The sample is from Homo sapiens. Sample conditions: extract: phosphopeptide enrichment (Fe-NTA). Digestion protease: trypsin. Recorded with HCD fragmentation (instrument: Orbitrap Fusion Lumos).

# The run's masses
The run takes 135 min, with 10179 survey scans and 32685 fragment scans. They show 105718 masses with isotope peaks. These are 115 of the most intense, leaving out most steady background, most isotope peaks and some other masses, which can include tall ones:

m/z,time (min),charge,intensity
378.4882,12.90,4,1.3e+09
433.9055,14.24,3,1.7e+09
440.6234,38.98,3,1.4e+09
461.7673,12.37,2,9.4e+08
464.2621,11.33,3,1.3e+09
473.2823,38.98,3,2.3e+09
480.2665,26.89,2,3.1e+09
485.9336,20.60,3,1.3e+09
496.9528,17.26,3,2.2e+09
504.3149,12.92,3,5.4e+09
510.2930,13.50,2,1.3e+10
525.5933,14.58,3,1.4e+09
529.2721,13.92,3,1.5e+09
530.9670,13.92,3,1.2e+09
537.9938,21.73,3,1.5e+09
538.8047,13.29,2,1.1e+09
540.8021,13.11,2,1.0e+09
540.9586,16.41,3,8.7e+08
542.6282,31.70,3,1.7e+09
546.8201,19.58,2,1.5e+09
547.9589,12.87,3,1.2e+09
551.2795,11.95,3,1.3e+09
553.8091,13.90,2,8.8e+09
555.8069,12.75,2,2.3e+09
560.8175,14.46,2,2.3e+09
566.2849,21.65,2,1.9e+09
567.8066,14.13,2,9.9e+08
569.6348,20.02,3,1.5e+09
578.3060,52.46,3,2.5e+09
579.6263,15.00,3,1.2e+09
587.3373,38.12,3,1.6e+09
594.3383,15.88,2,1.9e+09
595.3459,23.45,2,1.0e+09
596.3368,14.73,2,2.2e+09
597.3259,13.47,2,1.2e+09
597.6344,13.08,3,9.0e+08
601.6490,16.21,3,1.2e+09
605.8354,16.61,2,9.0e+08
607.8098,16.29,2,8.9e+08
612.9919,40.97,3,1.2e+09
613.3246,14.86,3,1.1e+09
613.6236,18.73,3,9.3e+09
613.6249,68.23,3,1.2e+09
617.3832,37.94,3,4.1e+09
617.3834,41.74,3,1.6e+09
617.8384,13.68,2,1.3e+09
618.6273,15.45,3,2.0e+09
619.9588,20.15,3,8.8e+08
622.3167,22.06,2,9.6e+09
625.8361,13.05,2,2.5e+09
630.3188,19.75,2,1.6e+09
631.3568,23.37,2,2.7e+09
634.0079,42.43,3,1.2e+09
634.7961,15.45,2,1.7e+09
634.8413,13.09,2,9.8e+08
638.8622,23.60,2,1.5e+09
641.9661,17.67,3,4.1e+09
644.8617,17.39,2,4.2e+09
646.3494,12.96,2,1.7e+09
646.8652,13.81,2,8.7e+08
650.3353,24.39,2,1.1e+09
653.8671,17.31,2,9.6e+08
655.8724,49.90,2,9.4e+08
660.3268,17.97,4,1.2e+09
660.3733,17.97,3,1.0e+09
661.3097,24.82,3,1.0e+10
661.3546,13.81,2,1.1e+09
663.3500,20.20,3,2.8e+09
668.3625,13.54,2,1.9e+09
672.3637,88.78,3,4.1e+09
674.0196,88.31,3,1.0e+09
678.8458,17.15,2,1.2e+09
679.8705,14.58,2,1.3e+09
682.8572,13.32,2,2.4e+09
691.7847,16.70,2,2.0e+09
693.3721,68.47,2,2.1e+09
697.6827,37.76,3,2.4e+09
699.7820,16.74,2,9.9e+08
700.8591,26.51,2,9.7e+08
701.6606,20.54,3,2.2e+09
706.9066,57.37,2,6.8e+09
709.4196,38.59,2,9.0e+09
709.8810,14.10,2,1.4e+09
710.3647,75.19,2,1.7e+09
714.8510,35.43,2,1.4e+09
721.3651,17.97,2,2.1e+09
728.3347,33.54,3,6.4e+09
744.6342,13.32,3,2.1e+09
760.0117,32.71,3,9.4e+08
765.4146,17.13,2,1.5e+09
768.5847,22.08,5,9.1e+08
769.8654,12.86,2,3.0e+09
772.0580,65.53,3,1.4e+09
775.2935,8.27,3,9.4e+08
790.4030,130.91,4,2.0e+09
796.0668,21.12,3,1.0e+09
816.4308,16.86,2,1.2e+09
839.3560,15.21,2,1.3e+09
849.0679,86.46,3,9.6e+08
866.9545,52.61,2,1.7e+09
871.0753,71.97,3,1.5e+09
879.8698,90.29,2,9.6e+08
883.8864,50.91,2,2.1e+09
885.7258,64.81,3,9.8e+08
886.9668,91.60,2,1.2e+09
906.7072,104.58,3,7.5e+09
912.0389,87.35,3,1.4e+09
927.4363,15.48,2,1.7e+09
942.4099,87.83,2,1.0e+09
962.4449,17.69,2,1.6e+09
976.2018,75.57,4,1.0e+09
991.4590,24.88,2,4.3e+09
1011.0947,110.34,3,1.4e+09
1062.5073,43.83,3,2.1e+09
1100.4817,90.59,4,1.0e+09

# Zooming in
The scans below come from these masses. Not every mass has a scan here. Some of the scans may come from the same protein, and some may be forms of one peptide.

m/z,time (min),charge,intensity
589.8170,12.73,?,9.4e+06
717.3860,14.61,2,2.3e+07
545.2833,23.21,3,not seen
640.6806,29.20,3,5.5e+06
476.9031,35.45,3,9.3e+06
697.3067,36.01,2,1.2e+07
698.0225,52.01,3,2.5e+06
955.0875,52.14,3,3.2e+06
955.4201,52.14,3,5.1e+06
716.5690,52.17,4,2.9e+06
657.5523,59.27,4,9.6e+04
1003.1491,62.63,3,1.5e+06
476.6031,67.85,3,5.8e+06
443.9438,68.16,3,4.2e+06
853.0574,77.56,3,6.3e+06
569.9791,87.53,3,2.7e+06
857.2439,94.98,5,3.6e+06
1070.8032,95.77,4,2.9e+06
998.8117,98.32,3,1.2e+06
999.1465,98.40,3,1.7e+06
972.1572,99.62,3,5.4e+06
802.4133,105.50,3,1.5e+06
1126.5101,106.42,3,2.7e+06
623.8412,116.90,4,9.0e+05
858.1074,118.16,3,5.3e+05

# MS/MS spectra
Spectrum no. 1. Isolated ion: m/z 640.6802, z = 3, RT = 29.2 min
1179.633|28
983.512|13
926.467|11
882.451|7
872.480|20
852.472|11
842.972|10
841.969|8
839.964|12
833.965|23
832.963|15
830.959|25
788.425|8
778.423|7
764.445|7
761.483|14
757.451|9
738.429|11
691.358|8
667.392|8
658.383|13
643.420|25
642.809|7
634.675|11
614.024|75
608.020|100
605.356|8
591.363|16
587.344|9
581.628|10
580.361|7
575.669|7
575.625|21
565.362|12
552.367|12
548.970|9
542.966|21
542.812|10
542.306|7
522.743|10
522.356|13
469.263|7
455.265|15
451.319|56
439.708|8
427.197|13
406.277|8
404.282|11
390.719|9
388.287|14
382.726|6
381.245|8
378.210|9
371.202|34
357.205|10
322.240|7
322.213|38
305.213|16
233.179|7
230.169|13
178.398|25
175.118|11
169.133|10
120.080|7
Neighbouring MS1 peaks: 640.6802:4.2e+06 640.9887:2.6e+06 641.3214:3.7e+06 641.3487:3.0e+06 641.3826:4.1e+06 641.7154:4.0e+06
Sequence: (tmtpro)-VRT(ph)PVMNSEAK(tmtpro) (very strong)
Explained peaks: whole tag 305.21 | b3-H3PO4++ 322.21 | b3++ 371.20 | b1+ 404.28 | y1+ 451.32 | b5++ 469.26 | y2+ 522.36 | b7-H3PO4++ 542.81 | precursor-H3PO4+++ 608.02 | precursor-H2O+++ 634.68 | b3-H3PO4+ 643.42 | y4+ 738.43 | y5+ 852.47 | y6+ 983.51 | y8+ 1179.63

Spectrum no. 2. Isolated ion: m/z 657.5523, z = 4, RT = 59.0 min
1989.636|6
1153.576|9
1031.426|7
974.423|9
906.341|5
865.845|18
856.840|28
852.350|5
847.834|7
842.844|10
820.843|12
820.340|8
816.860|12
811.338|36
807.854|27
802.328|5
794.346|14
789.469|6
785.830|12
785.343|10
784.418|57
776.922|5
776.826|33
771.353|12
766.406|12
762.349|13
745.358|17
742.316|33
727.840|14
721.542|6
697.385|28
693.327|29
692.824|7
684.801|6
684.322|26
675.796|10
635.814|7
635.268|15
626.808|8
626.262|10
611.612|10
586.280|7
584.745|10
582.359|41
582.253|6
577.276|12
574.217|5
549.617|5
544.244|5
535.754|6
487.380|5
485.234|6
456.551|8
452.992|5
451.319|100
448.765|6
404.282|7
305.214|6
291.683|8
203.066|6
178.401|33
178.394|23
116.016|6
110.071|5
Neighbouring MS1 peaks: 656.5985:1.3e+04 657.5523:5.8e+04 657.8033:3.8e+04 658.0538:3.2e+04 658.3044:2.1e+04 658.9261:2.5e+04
Sequence: (tmtpro)-VSS(ph)DEEHTVDSC(cam)ISDMK(tmtpro) (weak); or (tmtpro)-VS(ph)SDEEHTVDSC(cam)ISDMK(tmtpro) (weak)
Explained peaks for the leading candidate: immonium H 110.07 | int. DS 203.07 | y2++ 291.68 | whole tag 305.21 | b1+ 404.28 | y1+ 451.32 | b7-H3PO4++ 535.75 | y2+ 582.36 | b7++ 584.75 | b8-H3PO4++ 586.28 | b8-H2O++ 626.26 | b8++ 635.27 | b9-H3PO4++ 635.81 | b9-H2O++ 675.80 | b9++ 684.80 | b10-H3PO4++ 693.33 | y3+ 697.39 | b10++ 742.32 | y4-H2O+ 766.41 | b11-H2O++ 776.83 | y4+ 784.42 | b11++ 785.83 | b12-H3PO4++ 816.86 | b12-H2O++ 856.84 | b12++ 865.85 | b15-H3PO4++ 974.42 | b6+ 1031.43

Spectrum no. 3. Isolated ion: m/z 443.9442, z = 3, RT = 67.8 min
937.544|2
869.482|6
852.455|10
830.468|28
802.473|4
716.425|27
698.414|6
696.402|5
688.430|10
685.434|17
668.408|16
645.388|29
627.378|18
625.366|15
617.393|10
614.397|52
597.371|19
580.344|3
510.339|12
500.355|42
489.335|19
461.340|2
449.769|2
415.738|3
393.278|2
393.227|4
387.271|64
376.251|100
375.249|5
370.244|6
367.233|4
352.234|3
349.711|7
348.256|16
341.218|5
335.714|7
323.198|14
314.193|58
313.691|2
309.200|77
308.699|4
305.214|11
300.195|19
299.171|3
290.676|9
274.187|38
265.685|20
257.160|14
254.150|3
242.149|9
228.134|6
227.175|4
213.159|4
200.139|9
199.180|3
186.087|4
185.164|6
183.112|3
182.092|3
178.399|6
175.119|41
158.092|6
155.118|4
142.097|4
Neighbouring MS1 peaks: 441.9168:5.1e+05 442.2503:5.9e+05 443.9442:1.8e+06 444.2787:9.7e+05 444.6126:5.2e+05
Sequence: (tmtpro)-AIS(-h2o)SANLLVR (weak); or (tmtpro)-AISS(-h2o)ANLLVR (weak)
Explained peaks for the leading candidate: int. IS(-h2o)-CO 155.12 | y1-NH3+ 158.09 | y1+ 175.12 | int. IS(-h2o) 183.11 | int. LV-CO 185.16 | int. AN 186.09 | int. LL-CO 199.18 | int. NL-CO 200.14 | int. LV 213.16 | int. LL 227.18 | int. NL 228.13 | y2-NH3+ 257.16 | y2+ 274.19 | int. ANL 299.17 | whole tag 305.21 | int. NLL 341.22 | a1+ 348.26 | y3-NH3+ 370.24 | b1+ 376.25 | y3+ 387.27 | a2+ 461.34 | b2+ 489.34 | y4+ 500.36 | y5-NH3+ 597.37 | y5+ 614.40 | a4+ 617.39 | b4-H2O+ 627.38 | b4+ 645.39 | y6-NH3+ 668.41 | y6+ 685.43 | a5+ 688.43 | b5-H2O+ 698.41 | b5+ 716.43 | a6+ 802.47 | b6+ 830.47 | y9-NH3+ 937.54

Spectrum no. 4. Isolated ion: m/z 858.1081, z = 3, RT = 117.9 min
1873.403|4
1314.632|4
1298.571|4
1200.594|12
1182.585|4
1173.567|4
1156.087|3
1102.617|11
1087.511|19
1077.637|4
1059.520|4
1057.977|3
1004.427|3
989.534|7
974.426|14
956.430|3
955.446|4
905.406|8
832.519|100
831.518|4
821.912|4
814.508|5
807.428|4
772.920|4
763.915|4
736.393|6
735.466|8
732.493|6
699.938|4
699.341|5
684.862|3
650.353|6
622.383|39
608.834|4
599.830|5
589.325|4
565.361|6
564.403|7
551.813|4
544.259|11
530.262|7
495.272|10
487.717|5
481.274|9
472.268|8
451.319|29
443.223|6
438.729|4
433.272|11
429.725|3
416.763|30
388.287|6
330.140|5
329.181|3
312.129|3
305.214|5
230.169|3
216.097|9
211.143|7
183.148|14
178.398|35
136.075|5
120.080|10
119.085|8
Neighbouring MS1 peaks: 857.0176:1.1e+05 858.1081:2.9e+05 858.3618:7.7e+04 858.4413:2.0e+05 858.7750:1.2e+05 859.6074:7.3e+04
Sequence: (tmtpro)-QSS(ph)FAS(ph)LLNTNIPIGNK(tmtpro) (weak); or (tmtpro)-QS(ph)SFAS(ph)LLNTNIPIGNK(tmtpro) (weak)
Explained peaks for the leading candidate: immonium F 120.08 | int. IP-CO 183.15 | int. IP 211.14 | int. NT 216.10 | whole tag 305.21 | int. NTN-H2O 312.13 | int. LNT 329.18 | int. NTN 330.14 | y5++ 416.76 | b1+ 433.27 | int. LNTN 443.22 | y1+ 451.32 | y2+ 565.36 | b3-H3PO4+ 589.33 | y3+ 622.38 | y4+ 735.47 | b4-H3PO4+ 736.39 | b5-H3PO4+ 807.43 | y5+ 832.52 | b5+ 905.41 | b6-H3PO4+ 974.43 | b7-H3PO4+ 1087.51 | b8-H3PO4+ 1200.59 | b8+ 1298.57 | b9-H3PO4+ 1314.63

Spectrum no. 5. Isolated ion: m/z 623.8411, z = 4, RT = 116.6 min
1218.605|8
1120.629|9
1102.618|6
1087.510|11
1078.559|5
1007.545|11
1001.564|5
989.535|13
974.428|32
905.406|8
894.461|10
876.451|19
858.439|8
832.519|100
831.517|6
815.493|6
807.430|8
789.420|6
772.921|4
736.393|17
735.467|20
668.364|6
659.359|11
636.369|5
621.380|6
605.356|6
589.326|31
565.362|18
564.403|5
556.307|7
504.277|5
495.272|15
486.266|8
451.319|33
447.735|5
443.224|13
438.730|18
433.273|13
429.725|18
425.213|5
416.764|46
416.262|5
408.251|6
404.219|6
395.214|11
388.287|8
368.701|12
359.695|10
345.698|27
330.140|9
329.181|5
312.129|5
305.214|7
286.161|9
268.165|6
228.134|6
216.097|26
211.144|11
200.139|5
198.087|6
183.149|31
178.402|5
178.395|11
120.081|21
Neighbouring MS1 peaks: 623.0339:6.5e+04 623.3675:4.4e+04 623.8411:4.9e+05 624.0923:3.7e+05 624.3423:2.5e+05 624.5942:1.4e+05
Sequence: (tmtpro)-QS(ph)SFASLLNTNIPIGNK(tmtpro) (weak); or (tmtpro)-QSS(ph)FASLLNTNIPIGNK(tmtpro) (weak)
Explained peaks for the leading candidate: immonium F 120.08 | int. IP-CO 183.15 | int. NT-H2O 198.09 | int. LN-CO 200.14 | int. IP 211.14 | int. NT 216.10 | int. LN 228.13 | int. PIG 268.17 | whole tag 305.21 | int. NTN-H2O 312.13 | int. LNT 329.18 | int. NTN 330.14 | y5-NH3++ 408.25 | y5++ 416.76 | b1+ 433.27 | int. LNTN 443.22 | y1+ 451.32 | y2+ 565.36 | b3-H3PO4+ 589.33 | y3-NH3+ 605.36 | y4+ 735.47 | b4-H3PO4+ 736.39 | b5-H3PO4+ 807.43 | y5-NH3+ 815.49 | y5+ 832.52 | b6-H3PO4+ 894.46 | b5+ 905.41 | b6-H2O+ 974.43 | b7-H3PO4+ 1007.55 | b7-H2O+ 1087.51 | b8-H3PO4+ 1120.63 | b8+ 1218.61

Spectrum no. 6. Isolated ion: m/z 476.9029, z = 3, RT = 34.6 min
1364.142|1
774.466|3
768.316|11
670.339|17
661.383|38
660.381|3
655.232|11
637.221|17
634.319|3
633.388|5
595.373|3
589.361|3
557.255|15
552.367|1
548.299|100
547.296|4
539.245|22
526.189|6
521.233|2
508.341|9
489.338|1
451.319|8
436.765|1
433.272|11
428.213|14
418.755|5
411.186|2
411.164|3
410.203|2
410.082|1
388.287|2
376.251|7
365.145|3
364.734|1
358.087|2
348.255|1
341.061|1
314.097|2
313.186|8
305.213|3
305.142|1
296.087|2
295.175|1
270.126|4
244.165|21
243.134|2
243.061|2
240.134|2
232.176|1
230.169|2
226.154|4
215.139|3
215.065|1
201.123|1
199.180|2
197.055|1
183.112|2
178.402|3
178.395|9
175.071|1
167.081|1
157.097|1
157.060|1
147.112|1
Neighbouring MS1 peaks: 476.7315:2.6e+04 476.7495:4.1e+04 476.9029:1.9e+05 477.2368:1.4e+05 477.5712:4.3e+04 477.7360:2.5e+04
Sequence: no peptide assigned

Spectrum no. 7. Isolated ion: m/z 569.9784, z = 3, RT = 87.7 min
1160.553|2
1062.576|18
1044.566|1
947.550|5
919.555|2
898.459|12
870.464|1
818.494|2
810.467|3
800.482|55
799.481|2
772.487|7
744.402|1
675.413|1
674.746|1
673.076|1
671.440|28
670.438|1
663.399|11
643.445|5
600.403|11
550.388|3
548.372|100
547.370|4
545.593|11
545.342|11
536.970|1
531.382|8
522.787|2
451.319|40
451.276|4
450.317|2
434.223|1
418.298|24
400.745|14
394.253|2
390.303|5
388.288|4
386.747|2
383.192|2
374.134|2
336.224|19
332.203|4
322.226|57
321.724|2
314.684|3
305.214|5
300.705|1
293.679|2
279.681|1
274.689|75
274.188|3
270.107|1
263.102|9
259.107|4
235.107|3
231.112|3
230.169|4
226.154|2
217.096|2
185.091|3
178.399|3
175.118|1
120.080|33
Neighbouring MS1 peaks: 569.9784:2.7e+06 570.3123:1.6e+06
Sequence: (tmtpro)-ILS(ph)AEFDPK(tmtpro) (very strong)
Explained peaks: immonium F 120.08 | int. FD-CO 235.11 | int. FD 263.10 | y2++ 274.69 | whole tag 305.21 | y3++ 332.20 | a1+ 390.30 | b1+ 418.30 | y1+ 451.32 | b2+ 531.38 | y2+ 548.37 | b3-H3PO4+ 600.40 | y3+ 663.40 | b4-H3PO4+ 671.44 | b5-H3PO4+ 800.48 | y4+ 810.47 | a5+ 870.46 | b5+ 898.46 | b6-H3PO4+ 947.55 | b7-H3PO4+ 1062.58 | b7+ 1160.55

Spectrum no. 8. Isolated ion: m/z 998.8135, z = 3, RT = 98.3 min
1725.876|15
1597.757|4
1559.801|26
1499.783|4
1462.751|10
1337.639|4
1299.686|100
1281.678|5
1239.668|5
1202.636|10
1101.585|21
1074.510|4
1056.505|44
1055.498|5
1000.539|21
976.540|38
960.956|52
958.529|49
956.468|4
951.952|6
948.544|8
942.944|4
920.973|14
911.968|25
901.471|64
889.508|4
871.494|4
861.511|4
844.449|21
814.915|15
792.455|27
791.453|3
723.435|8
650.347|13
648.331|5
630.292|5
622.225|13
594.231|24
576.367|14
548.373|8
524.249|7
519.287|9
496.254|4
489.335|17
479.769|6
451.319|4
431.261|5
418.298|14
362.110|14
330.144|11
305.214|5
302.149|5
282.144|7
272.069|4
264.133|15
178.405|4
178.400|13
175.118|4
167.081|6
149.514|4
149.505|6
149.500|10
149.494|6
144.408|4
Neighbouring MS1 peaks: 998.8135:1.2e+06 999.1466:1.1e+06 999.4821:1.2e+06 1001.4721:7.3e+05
Sequence: (tmtpro)-LASFS(ph)PSPPS(ph)PYPTTVGPVESSGLR (very strong)
Explained peaks: y1+ 175.12 | int. PSP-H2O 264.13 | int. PSP 282.14 | whole tag 305.21 | int. PPS(ph) 362.11 | b1+ 418.30 | b2+ 489.34 | y5+ 519.29 | a3+ 548.37 | b3+ 576.37 | int. PPS(ph)PY 622.23 | y6+ 648.33 | y13++ 650.35 | b4+ 723.44 | b5-H3PO4+ 792.46 | y16-H3PO4++ 814.92 | y8+ 844.45 | b6-H3PO4+ 889.51 | y9+ 901.47 | y18-H3PO4++ 911.97 | y18-H2O++ 951.95 | y18++ 960.96 | b7-H3PO4+ 976.54 | y10+ 1000.54 | b7-H2O+ 1056.51 | b7+ 1074.51 | y11+ 1101.59 | y12+ 1202.64 | y13-H2O+ 1281.68 | y13+ 1299.69 | b10-H3PO4+ 1337.64 | y14+ 1462.75 | y15+ 1559.80 | b12-H3PO4+ 1597.76 | y17-H3PO4+ 1725.88

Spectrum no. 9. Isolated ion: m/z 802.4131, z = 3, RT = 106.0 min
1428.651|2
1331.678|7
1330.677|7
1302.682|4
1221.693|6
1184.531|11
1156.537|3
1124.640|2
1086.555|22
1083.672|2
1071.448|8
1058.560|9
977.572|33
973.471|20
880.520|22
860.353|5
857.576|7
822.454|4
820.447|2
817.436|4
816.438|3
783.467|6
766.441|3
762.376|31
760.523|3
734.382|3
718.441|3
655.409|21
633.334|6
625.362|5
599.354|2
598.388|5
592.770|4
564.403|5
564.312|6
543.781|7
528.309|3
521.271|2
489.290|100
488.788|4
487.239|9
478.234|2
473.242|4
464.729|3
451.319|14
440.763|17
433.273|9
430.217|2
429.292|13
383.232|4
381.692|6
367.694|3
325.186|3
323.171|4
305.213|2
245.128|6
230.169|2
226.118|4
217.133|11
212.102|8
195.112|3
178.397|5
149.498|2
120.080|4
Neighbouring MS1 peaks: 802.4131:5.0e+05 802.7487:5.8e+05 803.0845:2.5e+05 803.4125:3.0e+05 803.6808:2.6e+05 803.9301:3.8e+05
Sequence: (tmtpro)-QMS(ph)EPNIPFPPQGFK(tmtpro) (very strong)
Explained peaks: immonium F 120.08 | int. PP 195.11 | int. PN 212.10 | int. PF-CO 217.13 | int. PQ 226.12 | int. PF 245.13 | whole tag 305.21 | int. PPQ 323.17 | int. PNI 325.19 | b1+ 433.27 | y5++ 440.76 | y1+ 451.32 | y6++ 489.29 | b2+ 564.31 | y2+ 598.39 | b3-H3PO4+ 633.33 | y3+ 655.41 | b4-H3PO4+ 762.38 | y4-NH3+ 766.44 | y4+ 783.47 | b4+ 860.35 | y5+ 880.52 | b6-H3PO4+ 973.47 | y6+ 977.57 | b6+ 1071.45 | b7-H3PO4+ 1086.56 | y7+ 1124.64 | a7+ 1156.54 | b7+ 1184.53 | y8+ 1221.69 | b9-H3PO4+ 1330.68 | b9-H3PO4+ isotope 1331.68 | b9+ 1428.65

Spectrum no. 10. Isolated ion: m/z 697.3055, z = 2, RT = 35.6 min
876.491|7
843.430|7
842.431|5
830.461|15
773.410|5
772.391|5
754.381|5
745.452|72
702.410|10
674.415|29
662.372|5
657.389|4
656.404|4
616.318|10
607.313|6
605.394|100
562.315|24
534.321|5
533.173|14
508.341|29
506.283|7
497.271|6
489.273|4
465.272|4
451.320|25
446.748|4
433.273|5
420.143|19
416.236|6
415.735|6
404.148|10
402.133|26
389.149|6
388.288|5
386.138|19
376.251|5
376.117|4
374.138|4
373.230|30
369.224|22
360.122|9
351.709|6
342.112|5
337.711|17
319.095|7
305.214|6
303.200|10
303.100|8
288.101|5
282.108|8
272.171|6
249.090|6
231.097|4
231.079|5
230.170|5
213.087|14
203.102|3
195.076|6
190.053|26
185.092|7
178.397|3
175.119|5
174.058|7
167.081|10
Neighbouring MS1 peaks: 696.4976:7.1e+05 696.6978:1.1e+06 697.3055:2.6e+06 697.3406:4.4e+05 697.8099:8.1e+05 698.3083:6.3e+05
Sequence: (ac)-M(ox)ETMAS(ph)PGK(tmtpro) (moderate); or (ac)-METM(ox)AS(ph)PGK(tmtpro) (very weak)
Explained peaks for the leading candidate: b1+ 190.05 | int. ET-CO 203.10 | int. ET-H2O 213.09 | int. ET 231.10 | whole tag 305.21 | b2+ 319.10 | y4-H3PO4++ 337.71 | y5-H3PO4++ 373.23 | b3-H2O+ 402.13 | b3+ 420.14 | y1+ 451.32 | y7-H3PO4++ 489.27 | y2+ 508.34 | b4-H2O+ 533.17 | y3+ 605.39 | y4-H3PO4+ 674.42 | y5-H3PO4+ 745.45 | y4-H2O+ 754.38 | y4+ 772.39 | y5+ 843.43 | y6-H3PO4+ 876.49

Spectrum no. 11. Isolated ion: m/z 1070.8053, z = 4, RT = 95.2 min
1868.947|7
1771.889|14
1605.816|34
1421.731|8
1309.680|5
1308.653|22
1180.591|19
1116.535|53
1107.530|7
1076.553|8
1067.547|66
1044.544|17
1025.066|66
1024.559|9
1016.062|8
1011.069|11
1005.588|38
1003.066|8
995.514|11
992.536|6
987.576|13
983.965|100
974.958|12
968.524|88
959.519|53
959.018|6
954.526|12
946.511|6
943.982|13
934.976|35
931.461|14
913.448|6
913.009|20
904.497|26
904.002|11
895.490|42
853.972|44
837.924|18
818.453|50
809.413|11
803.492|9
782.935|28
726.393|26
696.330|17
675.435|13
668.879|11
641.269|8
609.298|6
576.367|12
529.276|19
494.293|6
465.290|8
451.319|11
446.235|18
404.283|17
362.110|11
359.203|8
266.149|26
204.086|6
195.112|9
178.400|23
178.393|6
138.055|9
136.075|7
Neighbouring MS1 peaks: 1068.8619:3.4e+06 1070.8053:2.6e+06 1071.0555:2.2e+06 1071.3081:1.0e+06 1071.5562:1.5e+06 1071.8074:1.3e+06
Sequence: (tmtpro)-TAVVQTTPPHDLAATQIPPAPPS(ph)PSIQGQSVLSYSPSR (very strong)
Explained peaks: immonium Y 136.08 | int. PP 195.11 | int. PPA 266.15 | y3+ 359.20 | int. PPS(ph) 362.11 | y4+ 446.24 | b3+ 576.37 | y5+ 609.30 | b10++ 668.88 | b4+ 675.44 | y6+ 696.33 | b11++ 726.39 | b12++ 782.94 | b5+ 803.49 | y7+ 809.41 | b13++ 818.45 | y16-H3PO4++ 837.92 | b14++ 853.97 | b15-H2O++ 895.49 | b15++ 904.50 | y18-H3PO4++ 934.98 | b16-H2O++ 959.52 | b16++ 968.52 | y18-H2O++ 974.96 | y18++ 983.97 | b7-H2O+ 987.58 | y9+ 995.51 | b7+ 1005.59 | b17-H2O++ 1016.06 | b17++ 1025.07 | y21-H3PO4++ 1067.55 | y21-H2O++ 1107.53 | y21++ 1116.54 | y11+ 1180.59 | y12+ 1308.65 | y26-H3PO4++ 1309.68 | y13+ 1421.73 | y15+ 1605.82 | y17-H3PO4+ 1771.89 | y18-H3PO4+ 1868.95

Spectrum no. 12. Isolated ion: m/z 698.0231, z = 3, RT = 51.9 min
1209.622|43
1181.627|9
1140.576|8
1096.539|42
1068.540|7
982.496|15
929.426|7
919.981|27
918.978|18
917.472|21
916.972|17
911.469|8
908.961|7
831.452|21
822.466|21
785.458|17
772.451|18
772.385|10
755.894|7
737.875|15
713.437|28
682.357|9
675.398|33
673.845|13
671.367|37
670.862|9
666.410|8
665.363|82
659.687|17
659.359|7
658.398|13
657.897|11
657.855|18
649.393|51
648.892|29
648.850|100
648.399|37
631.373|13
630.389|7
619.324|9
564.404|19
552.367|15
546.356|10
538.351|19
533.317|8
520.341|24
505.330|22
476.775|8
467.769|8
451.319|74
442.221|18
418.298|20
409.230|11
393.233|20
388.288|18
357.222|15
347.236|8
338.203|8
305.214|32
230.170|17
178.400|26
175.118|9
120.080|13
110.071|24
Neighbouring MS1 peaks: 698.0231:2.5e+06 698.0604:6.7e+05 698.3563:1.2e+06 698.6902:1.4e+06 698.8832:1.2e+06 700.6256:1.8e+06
Sequence: (tmtpro)-IQEFC(cam)NLHQS(ph)K(tmtpro) (very strong)
Explained peaks: immonium H 110.07 | immonium F 120.08 | whole tag 305.21 | y4-H3PO4++ 393.23 | b1+ 418.30 | y4++ 442.22 | y1+ 451.32 | y2-H3PO4+ 520.34 | b2+ 546.36 | y3-H3PO4+ 648.40 | precursor-H3PO4+++ 665.36 | b8++ 673.85 | b3+ 675.40 | b9++ 737.88 | b10-H3PO4++ 772.39 | y4-H3PO4+ 785.46 | b4+ 822.47 | b5+ 982.50 | a6+ 1068.54 | b6+ 1096.54 | a7+ 1181.63 | b7+ 1209.62

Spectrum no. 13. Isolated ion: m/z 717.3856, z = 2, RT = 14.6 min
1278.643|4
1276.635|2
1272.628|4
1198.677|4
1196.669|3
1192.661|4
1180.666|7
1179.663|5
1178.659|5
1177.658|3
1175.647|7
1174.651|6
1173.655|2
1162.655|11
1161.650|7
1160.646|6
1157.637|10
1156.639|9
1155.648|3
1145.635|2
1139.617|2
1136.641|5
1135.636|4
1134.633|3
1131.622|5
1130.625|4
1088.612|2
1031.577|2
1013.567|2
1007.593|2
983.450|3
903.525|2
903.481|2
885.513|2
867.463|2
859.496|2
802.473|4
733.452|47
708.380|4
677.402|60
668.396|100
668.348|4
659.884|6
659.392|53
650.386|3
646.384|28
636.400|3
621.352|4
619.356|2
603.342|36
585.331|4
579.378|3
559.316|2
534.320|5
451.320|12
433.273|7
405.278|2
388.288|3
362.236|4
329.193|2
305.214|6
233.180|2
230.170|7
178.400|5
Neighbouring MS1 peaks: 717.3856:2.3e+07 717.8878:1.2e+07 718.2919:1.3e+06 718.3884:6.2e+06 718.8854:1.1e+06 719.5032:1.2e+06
Sequence: (tmtpro)-GATS(ph)PGQK(tmtpro) (very strong)
Explained peaks: whole tag 305.21 | b1+ 362.24 | a2+ 405.28 | b2+ 433.27 | y1+ 451.32 | b3+ 534.32 | y2+ 579.38 | b4-H3PO4+ 603.34 | y3+ 636.40 | precursor-H3PO4++ 668.40 | precursor-H2O++ 708.38 | y4+ 733.45 | y5-H3PO4+ 802.47 | y6-H3PO4+ 903.53 | b7+ 983.45

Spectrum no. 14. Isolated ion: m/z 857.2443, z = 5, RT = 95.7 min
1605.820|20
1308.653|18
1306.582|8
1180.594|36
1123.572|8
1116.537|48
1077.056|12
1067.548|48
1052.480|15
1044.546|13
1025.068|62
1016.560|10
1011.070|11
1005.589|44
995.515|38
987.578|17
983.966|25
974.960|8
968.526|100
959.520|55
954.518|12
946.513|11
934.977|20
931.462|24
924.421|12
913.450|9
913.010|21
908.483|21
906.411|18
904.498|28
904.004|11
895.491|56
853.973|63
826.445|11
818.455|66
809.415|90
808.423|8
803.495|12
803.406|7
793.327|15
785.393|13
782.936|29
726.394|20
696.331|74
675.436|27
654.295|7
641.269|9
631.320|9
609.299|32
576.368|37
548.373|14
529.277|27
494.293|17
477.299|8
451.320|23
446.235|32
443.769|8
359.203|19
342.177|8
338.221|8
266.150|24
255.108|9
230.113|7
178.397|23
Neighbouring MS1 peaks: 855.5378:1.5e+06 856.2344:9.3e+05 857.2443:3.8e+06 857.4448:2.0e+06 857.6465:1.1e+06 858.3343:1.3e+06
Sequence: (tmtpro)-TAVVQTTPPHDLAATQIPPAPPS(ph)PSIQGQSVLSYSPSR as its M+2 isotope (very strong)
Explained peaks: int. QT 230.11 | int. PPA 266.15 | y3-NH3+ 342.18 | y3+ 359.20 | y4+ 446.24 | b2+ 477.30 | a3+ 548.37 | b3+ 576.37 | y5+ 609.30 | int. PPHDLA 631.32 | b4+ 675.44 | y6+ 696.33 | b11++ 726.39 | b12++ 782.94 | b5+ 803.50 | y7+ 809.42 | b13++ 818.46 | b14++ 853.97 | b15-H2O++ 895.49 | b15++ 904.50 | y8+ 908.48 | y18-H3PO4++ 934.98 | b16-H2O++ 959.52 | b16++ 968.53 | y18-H2O++ 974.96 | y18++ 983.97 | b7-H2O+ 987.58 | y9+ 995.52 | b7+ 1005.59 | b17-NH3++ 1016.56 | b17++ 1025.07 | y21-H3PO4++ 1067.55 | y21++ 1116.54 | y10+ 1123.57 | y11+ 1180.59 | y12+ 1308.65 | y15+ 1605.82

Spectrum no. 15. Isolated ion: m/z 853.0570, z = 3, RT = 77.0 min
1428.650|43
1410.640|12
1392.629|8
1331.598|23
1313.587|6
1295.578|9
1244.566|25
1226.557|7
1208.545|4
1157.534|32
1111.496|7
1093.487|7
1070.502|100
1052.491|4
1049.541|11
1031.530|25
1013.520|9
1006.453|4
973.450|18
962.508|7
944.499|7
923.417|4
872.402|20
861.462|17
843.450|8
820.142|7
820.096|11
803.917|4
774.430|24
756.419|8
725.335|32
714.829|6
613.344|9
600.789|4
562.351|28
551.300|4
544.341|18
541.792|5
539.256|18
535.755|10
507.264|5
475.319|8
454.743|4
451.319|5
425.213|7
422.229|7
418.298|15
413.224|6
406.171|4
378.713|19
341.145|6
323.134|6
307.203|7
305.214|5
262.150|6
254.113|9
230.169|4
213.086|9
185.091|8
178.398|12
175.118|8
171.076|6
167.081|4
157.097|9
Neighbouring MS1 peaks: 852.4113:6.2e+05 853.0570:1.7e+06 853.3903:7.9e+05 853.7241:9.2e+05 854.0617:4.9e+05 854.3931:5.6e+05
Sequence: (tmtpro)-LGSPDSTS(ph)PSSSPTFWNYSR (strong)
Explained peaks: int. SP-CO 157.10 | int. SP-H2O 167.08 | y1+ 175.12 | int. SP 185.09 | int. PD 213.09 | y2+ 262.15 | whole tag 305.21 | b1+ 418.30 | y3+ 425.21 | b2+ 475.32 | y8++ 535.76 | y4+ 539.26 | b3-H2O+ 544.34 | b3+ 562.35 | y12++ 714.83 | y5+ 725.34 | b5-H2O+ 756.42 | b5+ 774.43 | b6-H2O+ 843.45 | b6+ 861.46 | y6+ 872.40 | b7-H2O+ 944.50 | b7+ 962.51 | y7+ 973.45 | b8-H3PO4+ 1031.53 | y8-H2O+ 1052.49 | y8+ 1070.50 | b8-H2O+ 1111.50 | y9+ 1157.53 | b9-H2O+ 1208.55 | b9+ 1226.56 | y10+ 1244.57 | b10-H2O+ 1295.58 | b10+ 1313.59 | y11+ 1331.60 | y12-H2O+ 1410.64 | y12+ 1428.65

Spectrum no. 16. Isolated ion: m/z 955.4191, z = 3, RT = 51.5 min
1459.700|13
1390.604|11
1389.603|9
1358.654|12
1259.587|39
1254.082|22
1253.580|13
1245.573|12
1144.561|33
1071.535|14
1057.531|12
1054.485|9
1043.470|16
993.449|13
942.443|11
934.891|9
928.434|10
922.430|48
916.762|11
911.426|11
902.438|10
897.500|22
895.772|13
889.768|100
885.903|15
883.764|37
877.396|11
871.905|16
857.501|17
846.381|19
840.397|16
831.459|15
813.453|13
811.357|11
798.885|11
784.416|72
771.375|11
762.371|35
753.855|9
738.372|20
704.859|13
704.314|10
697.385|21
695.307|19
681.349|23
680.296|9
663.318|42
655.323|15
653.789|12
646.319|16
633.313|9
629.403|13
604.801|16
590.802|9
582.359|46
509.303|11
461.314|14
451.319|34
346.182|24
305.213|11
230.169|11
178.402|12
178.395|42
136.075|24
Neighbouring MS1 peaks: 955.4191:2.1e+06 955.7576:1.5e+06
Sequence: (tmtpro)-RVS(ph)S(ph)DEEHTVDSC(cam)ISDMK(tmtpro) as its M+1 isotope (strong)
Explained peaks: whole tag 305.21 | y1+ 451.32 | b1+ 461.31 | y2+ 582.36 | b3-H3PO4+ 629.40 | b8-H3PO4++ 653.79 | y3+ 697.39 | b9-H3PO4++ 704.31 | y4+ 784.42 | y11++ 798.89 | b11-H3PO4++ 811.36 | y5+ 897.50 | b5-H3PO4+ 911.43 | precursor-H3PO4+++ 922.43 | b13-H3PO4++ 934.89 | y6+ 1057.53 | y7+ 1144.56 | y8+ 1259.59 | y9+ 1358.65 | y10+ 1459.70

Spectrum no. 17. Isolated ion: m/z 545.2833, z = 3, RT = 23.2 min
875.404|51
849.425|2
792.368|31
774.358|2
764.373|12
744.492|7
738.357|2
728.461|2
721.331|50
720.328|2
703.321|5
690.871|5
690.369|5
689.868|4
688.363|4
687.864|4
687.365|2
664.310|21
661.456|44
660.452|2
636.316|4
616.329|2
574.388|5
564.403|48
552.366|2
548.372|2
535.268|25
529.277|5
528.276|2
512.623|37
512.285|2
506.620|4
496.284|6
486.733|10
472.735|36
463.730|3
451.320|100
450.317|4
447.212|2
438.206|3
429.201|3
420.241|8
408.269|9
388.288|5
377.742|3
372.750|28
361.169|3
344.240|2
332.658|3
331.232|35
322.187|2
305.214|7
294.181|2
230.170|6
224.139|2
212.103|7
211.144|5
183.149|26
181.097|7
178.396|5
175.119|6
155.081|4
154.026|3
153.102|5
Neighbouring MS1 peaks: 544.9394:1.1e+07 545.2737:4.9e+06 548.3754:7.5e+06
Sequence: (tmtpro)-DDEGAT(ph)PIK(tmtpro) (very strong)
Explained peaks: int. PI-CO 183.15 | int. PI 211.14 | whole tag 305.21 | y3++ 331.23 | y4-H3PO4++ 372.75 | y5-H3PO4++ 408.27 | b1+ 420.24 | y1+ 451.32 | precursor-H3PO4+++ 512.62 | b2+ 535.27 | y2+ 564.40 | a3+ 636.32 | y3+ 661.46 | b3+ 664.31 | b4-H2O+ 703.32 | b4+ 721.33 | y4-H3PO4+ 744.49 | a5+ 764.37 | b5-H2O+ 774.36 | b5+ 792.37 | b6-H3PO4+ 875.40

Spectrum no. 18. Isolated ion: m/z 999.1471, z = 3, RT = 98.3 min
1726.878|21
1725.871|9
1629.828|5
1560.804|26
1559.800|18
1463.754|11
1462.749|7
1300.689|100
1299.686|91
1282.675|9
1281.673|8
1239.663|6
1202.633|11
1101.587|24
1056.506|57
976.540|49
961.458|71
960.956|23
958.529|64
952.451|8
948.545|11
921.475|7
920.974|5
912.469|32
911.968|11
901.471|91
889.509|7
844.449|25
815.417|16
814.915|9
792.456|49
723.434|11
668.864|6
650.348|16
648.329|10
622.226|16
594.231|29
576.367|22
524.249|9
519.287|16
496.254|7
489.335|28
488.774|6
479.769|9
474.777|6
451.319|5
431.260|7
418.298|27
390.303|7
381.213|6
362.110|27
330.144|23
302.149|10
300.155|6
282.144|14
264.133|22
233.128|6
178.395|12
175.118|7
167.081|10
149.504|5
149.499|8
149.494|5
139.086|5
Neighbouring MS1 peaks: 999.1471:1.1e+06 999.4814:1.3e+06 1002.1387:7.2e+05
Sequence: (tmtpro)-LASFS(ph)PSPPS(ph)PYPTTVGPVESSGLR as its M+1 isotope (very strong)
Explained peaks: y1+ 175.12 | int. PSP-H2O 264.13 | int. PSP 282.14 | int. PTT 300.16 | int. PPS(ph) 362.11 | a1+ 390.30 | b1+ 418.30 | b2+ 489.34 | y5+ 519.29 | b3+ 576.37 | int. PPS(ph)PY 622.23 | y6+ 648.33 | y13++ 650.35 | b4+ 723.43 | b5-H3PO4+ 792.46 | y16-H3PO4++ 814.92 | y16-H3PO4++ isotope 815.42 | y8+ 844.45 | b6-H3PO4+ 889.51 | y9+ 901.47 | y18-H3PO4++ 911.97 | y18-H3PO4++ isotope 912.47 | y18-NH3++ 952.45 | y18++ 960.96 | y18++ isotope 961.46 | b7-H3PO4+ 976.54 | b7-H2O+ 1056.51 | y11+ 1101.59 | y12+ 1202.63 | y13-H2O+ 1281.67 | y13-H2O+ isotope 1282.68 | y13+ 1299.69 | y13+ isotope 1300.69 | y14+ 1462.75 | y14+ isotope 1463.75 | y15+ 1559.80 | y15+ isotope 1560.80 | y17-H3PO4+ 1725.87 | y17-H3PO4+ isotope 1726.88

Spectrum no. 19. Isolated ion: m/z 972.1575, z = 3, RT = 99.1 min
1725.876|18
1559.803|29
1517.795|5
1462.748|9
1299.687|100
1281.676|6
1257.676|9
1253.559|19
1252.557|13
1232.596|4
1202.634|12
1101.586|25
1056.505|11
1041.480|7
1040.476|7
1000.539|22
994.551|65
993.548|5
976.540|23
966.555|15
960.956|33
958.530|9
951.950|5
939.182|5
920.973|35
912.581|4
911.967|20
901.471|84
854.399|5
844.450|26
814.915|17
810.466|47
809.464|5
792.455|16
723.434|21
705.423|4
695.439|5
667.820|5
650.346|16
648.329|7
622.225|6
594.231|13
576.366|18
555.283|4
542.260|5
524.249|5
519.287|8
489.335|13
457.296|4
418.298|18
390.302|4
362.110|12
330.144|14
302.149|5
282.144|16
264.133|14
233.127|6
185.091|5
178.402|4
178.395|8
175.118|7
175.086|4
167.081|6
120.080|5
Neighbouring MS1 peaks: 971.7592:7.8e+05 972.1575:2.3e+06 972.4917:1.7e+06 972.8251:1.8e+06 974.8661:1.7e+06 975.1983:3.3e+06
Against scan 8, this peptide measures about 79.97 Da lighter. The peaks in common include that scan's y10+, y11+, y12+, y13+, y13++, y14+, y15+ and y18++. Shifted by that mass: scan 8's b7+ to 994.55.
Sequence: (tmtpro)-LASFSPSPPS(ph)PYPTTVGPVESSGLR (very strong)
Explained peaks: immonium F 120.08 | int. SP-H2O 167.08 | y1+ 175.12 | int. SP 185.09 | int. PSP-H2O 264.13 | int. PSP 282.14 | int. PPS(ph) 362.11 | a1+ 390.30 | b1+ 418.30 | b2+ 489.34 | y5+ 519.29 | b3+ 576.37 | int. PPS(ph)PY 622.23 | y6+ 648.33 | y13++ 650.35 | a4+ 695.44 | b4-H2O+ 705.42 | b4+ 723.43 | b5-H2O+ 792.46 | b5+ 810.47 | y16-H3PO4++ 814.92 | y8+ 844.45 | y9+ 901.47 | y18-H3PO4++ 911.97 | y18-H2O++ 951.95 | y18++ 960.96 | a7+ 966.56 | b7-H2O+ 976.54 | b7+ 994.55 | y10+ 1000.54 | y11+ 1101.59 | y12+ 1202.63 | b10-H3PO4+ 1257.68 | y13-H2O+ 1281.68 | y13+ 1299.69 | y14+ 1462.75 | b12-H3PO4+ 1517.80 | y15+ 1559.80 | y17-H3PO4+ 1725.88

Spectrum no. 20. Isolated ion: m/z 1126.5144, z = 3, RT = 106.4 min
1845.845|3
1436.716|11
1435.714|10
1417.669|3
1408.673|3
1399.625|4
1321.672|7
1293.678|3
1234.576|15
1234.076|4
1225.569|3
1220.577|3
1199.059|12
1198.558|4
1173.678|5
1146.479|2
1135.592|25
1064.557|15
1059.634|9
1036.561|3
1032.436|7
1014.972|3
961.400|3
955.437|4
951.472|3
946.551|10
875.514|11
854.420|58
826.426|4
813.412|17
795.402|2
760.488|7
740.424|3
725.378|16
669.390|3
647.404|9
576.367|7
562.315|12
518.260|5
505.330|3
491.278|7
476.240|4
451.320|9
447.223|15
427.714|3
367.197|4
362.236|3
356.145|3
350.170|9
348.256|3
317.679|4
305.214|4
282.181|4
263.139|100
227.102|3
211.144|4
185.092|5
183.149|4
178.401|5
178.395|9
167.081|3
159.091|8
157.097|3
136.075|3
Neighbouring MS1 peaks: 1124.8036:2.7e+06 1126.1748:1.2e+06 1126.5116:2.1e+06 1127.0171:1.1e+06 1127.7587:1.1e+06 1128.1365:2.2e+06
Sequence: (tmtpro)-GEAYEPLAWNPEESTGGPHS(ph)APPTAPSPF (weak); or (tmtpro)-GEAYEPLAWNPEES(ph)TGGPHSAPPTAPSPF (very weak); or (tmtpro)-GEAYEPLAWNPEEST(ph)GGPHSAPPTAPSPF (very weak)
Explained peaks for the leading candidate: immonium Y 136.08 | int. PS-CO 157.10 | immonium W 159.09 | int. PS-H2O 167.08 | int. PL-CO 183.15 | int. PS 185.09 | int. PL 211.14 | int. EP 227.10 | y2+ 263.14 | int. PLA 282.18 | whole tag 305.21 | y3+ 350.17 | int. PEE 356.15 | b1+ 362.24 | int. APPT 367.20 | y4+ 447.22 | b2+ 491.28 | y5+ 518.26 | b3+ 562.32 | b4+ 725.38 | y8-H2O+ 795.40 | y8+ 813.41 | a5+ 826.43 | b5+ 854.42 | b6+ 951.47 | a7+ 1036.56 | b7+ 1064.56 | b8+ 1135.59 | b20-H3PO4++ 1198.56 | b21-H3PO4++ 1234.08 | a9+ 1293.68 | b9+ 1321.67 | b10+ 1435.71 | b10+ isotope 1436.72

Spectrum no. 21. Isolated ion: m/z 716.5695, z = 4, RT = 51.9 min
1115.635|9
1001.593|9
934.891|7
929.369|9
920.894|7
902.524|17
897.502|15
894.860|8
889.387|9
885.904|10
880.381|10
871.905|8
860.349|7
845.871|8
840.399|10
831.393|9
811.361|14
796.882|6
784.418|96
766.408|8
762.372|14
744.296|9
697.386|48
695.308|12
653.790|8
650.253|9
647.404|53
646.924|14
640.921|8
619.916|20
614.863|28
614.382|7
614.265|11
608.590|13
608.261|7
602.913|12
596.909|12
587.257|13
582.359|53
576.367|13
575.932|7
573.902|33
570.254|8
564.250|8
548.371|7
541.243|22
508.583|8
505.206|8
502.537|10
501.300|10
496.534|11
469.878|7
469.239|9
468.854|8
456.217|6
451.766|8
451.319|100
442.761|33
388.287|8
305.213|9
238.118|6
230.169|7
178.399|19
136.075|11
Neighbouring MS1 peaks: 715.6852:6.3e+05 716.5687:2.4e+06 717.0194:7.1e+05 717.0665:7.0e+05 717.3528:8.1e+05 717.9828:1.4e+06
Sequence: (tmtpro)-RVS(ph)S(ph)DEEHTVDSC(cam)ISDMK(tmtpro) (very strong)
Explained peaks: whole tag 305.21 | y1+ 451.32 | b5-H3PO4++ 456.22 | b8+++ 468.85 | b9+++ 502.54 | b5++ 505.21 | b11+++ 573.90 | y2+ 582.36 | b12+++ 602.91 | b8-H3PO4++ 653.79 | y3+ 697.39 | b9-H2O++ 744.30 | y4-H2O+ 766.41 | y4+ 784.42 | b11-H3PO4++ 811.36 | b11++ 860.35 | b12-H2O++ 894.86 | y5+ 897.50 | b13-H3PO4++ 934.89

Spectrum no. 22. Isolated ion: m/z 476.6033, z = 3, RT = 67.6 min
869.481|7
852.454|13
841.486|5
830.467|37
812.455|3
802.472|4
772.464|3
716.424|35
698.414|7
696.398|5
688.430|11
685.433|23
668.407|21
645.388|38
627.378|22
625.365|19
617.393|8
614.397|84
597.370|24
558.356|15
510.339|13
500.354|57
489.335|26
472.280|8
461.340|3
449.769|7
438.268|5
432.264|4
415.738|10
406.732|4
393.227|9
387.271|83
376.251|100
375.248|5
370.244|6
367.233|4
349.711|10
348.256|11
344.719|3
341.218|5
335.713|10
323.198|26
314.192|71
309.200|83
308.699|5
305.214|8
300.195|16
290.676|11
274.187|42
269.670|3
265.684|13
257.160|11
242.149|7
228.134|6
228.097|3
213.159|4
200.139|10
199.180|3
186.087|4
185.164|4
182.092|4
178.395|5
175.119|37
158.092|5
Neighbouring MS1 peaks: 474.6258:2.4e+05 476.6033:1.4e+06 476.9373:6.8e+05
Sequence: (tmtpro)-AIS(ph)SANLLVR (strong); or (tmtpro)-AISS(ph)ANLLVR (very weak)
Explained peaks for the leading candidate: y1-NH3+ 158.09 | y1+ 175.12 | int. LV-CO 185.16 | int. AN 186.09 | int. NL-CO 200.14 | int. LV 213.16 | int. NL 228.13 | y2-NH3+ 257.16 | y2+ 274.19 | whole tag 305.21 | int. NLL 341.22 | a1+ 348.26 | y3-NH3+ 370.24 | b1+ 376.25 | y3+ 387.27 | a2+ 461.34 | b2+ 489.34 | y4+ 500.35 | b3-H3PO4+ 558.36 | y5-NH3+ 597.37 | y5+ 614.40 | b4-H3PO4+ 645.39 | y6-NH3+ 668.41 | y6+ 685.43 | b5-H3PO4+ 716.42 | y7+ 772.46 | b6-H3PO4+ 830.47 | y8-H3PO4+ 841.49

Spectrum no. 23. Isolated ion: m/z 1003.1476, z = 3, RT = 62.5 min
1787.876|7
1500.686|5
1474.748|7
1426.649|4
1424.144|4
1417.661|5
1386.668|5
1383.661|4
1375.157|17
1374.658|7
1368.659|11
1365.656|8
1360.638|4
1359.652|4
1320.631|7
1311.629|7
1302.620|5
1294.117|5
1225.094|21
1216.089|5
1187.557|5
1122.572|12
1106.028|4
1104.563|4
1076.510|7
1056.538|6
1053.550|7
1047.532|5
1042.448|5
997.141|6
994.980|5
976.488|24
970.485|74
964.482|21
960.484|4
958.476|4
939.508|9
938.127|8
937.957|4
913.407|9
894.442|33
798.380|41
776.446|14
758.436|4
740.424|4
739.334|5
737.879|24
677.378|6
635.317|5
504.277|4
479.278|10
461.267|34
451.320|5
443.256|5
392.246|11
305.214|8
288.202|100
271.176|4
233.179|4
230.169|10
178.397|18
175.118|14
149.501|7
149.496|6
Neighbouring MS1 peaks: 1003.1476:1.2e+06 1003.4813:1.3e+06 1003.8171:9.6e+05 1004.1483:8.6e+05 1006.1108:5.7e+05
Sequence: (tmtpro)-SSPTVYNS(ph)PTDK(tmtpro)EDYMTDLR (very strong)
Explained peaks: y1+ 175.12 | y2-NH3+ 271.18 | y2+ 288.20 | whole tag 305.21 | b1+ 392.25 | b2-H2O+ 461.27 | b2+ 479.28 | y4+ 504.28 | y5+ 635.32 | b4+ 677.38 | y9++ 737.88 | b5-H2O+ 758.44 | b5+ 776.45 | y6+ 798.38 | y12++ 894.44 | y7+ 913.41 | b6+ 939.51 | precursor-H3PO4+++ 970.49 | precursor-H2O+++ 997.14 | y8+ 1042.45 | b7+ 1053.55 | b14-H3PO4++ 1056.54 | b8-H3PO4+ 1122.57 | y18-H3PO4++ 1216.09 | b18-H3PO4++ 1311.63 | y9+ 1474.75 | y12+ 1787.88

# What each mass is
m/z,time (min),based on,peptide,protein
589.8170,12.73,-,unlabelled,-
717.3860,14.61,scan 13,(tmtpro)-GATS(ph)PGQK(tmtpro),WDR43
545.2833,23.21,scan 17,(tmtpro)-DDEGAT(ph)PIK(tmtpro),USP34
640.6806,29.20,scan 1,(tmtpro)-VRT(ph)PVMNSEAK(tmtpro),WDR43
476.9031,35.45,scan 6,unlabelled,-
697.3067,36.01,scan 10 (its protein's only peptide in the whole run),(ac)-M(ox)ETMAS(ph)PGK(tmtpro) (site uncertain),KPNA6 (rests on one peptide)
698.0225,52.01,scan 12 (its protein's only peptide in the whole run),(tmtpro)-IQEFC(cam)NLHQS(ph)K(tmtpro),NUBP1 (rests on one peptide)
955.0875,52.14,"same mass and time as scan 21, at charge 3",(tmtpro)-RVS(ph)S(ph)DEEHTVDSC(cam)ISDMK(tmtpro),USP34
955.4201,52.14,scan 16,(tmtpro)-RVS(ph)S(ph)DEEHTVDSC(cam)ISDMK(tmtpro) as its M+1 isotope,USP34
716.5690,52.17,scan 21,(tmtpro)-RVS(ph)S(ph)DEEHTVDSC(cam)ISDMK(tmtpro),USP34
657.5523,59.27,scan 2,(tmtpro)-VSS(ph)DEEHTVDSC(cam)ISDMK(tmtpro) (site uncertain),USP34
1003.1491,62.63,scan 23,(tmtpro)-SSPTVYNS(ph)PTDK(tmtpro)EDYMTDLR,TMEM209
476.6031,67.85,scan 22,(tmtpro)-AIS(ph)SANLLVR (site uncertain),EML3
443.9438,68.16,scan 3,(tmtpro)-AIS(-h2o)SANLLVR (site uncertain),EML3
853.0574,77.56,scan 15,(tmtpro)-LGSPDSTS(ph)PSSSPTFWNYSR,TMEM209
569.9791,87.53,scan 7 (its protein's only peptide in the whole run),(tmtpro)-ILS(ph)AEFDPK(tmtpro),HLX (rests on one peptide)
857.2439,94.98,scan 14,(tmtpro)-TAVVQTTPPHDLAATQIPPAPPS(ph)PSIQGQSVLSYSPSR as its M+2 isotope,TMEM209
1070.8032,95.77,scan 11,(tmtpro)-TAVVQTTPPHDLAATQIPPAPPS(ph)PSIQGQSVLSYSPSR,TMEM209
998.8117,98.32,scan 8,(tmtpro)-LASFS(ph)PSPPS(ph)PYPTTVGPVESSGLR,TMEM209
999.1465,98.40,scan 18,(tmtpro)-LASFS(ph)PSPPS(ph)PYPTTVGPVESSGLR as its M+1 isotope,TMEM209
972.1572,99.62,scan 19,(tmtpro)-LASFSPSPPS(ph)PYPTTVGPVESSGLR,TMEM209
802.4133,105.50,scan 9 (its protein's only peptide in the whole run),(tmtpro)-QMS(ph)EPNIPFPPQGFK(tmtpro),ETV1 (rests on one peptide)
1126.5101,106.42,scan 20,(tmtpro)-GEAYEPLAWNPEESTGGPHS(ph)APPTAPSPF (site uncertain),TNFAIP3
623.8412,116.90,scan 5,(tmtpro)-QS(ph)SFASLLNTNIPIGNK(tmtpro) (site uncertain),USP34
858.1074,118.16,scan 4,(tmtpro)-QSS(ph)FAS(ph)LLNTNIPIGNK(tmtpro) (site uncertain),USP34

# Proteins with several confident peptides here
- Scans 1 and 13: 2 peptides of WD repeat-containing protein 43 (WDR43, Q15061). These scans cover residues 392-402 and 587-594 of its 677 residues.
- Scans 2, 4, 5, 16, 17 and 21: 4 peptides of Ubiquitin carboxyl-terminal hydrolase 34 (USP34, Q70CQ2). These scans cover residues 485-501, 3345-3353 and 3356-3373 of its 3546 residues.
- Scans 8, 11, 14, 15, 18, 19 and 23: 4 peptides of Transmembrane protein 209 (TMEM209, Q96SK2). These scans cover residues 109-146, 192-216, 221-240 and 258-277 of its 561 residues.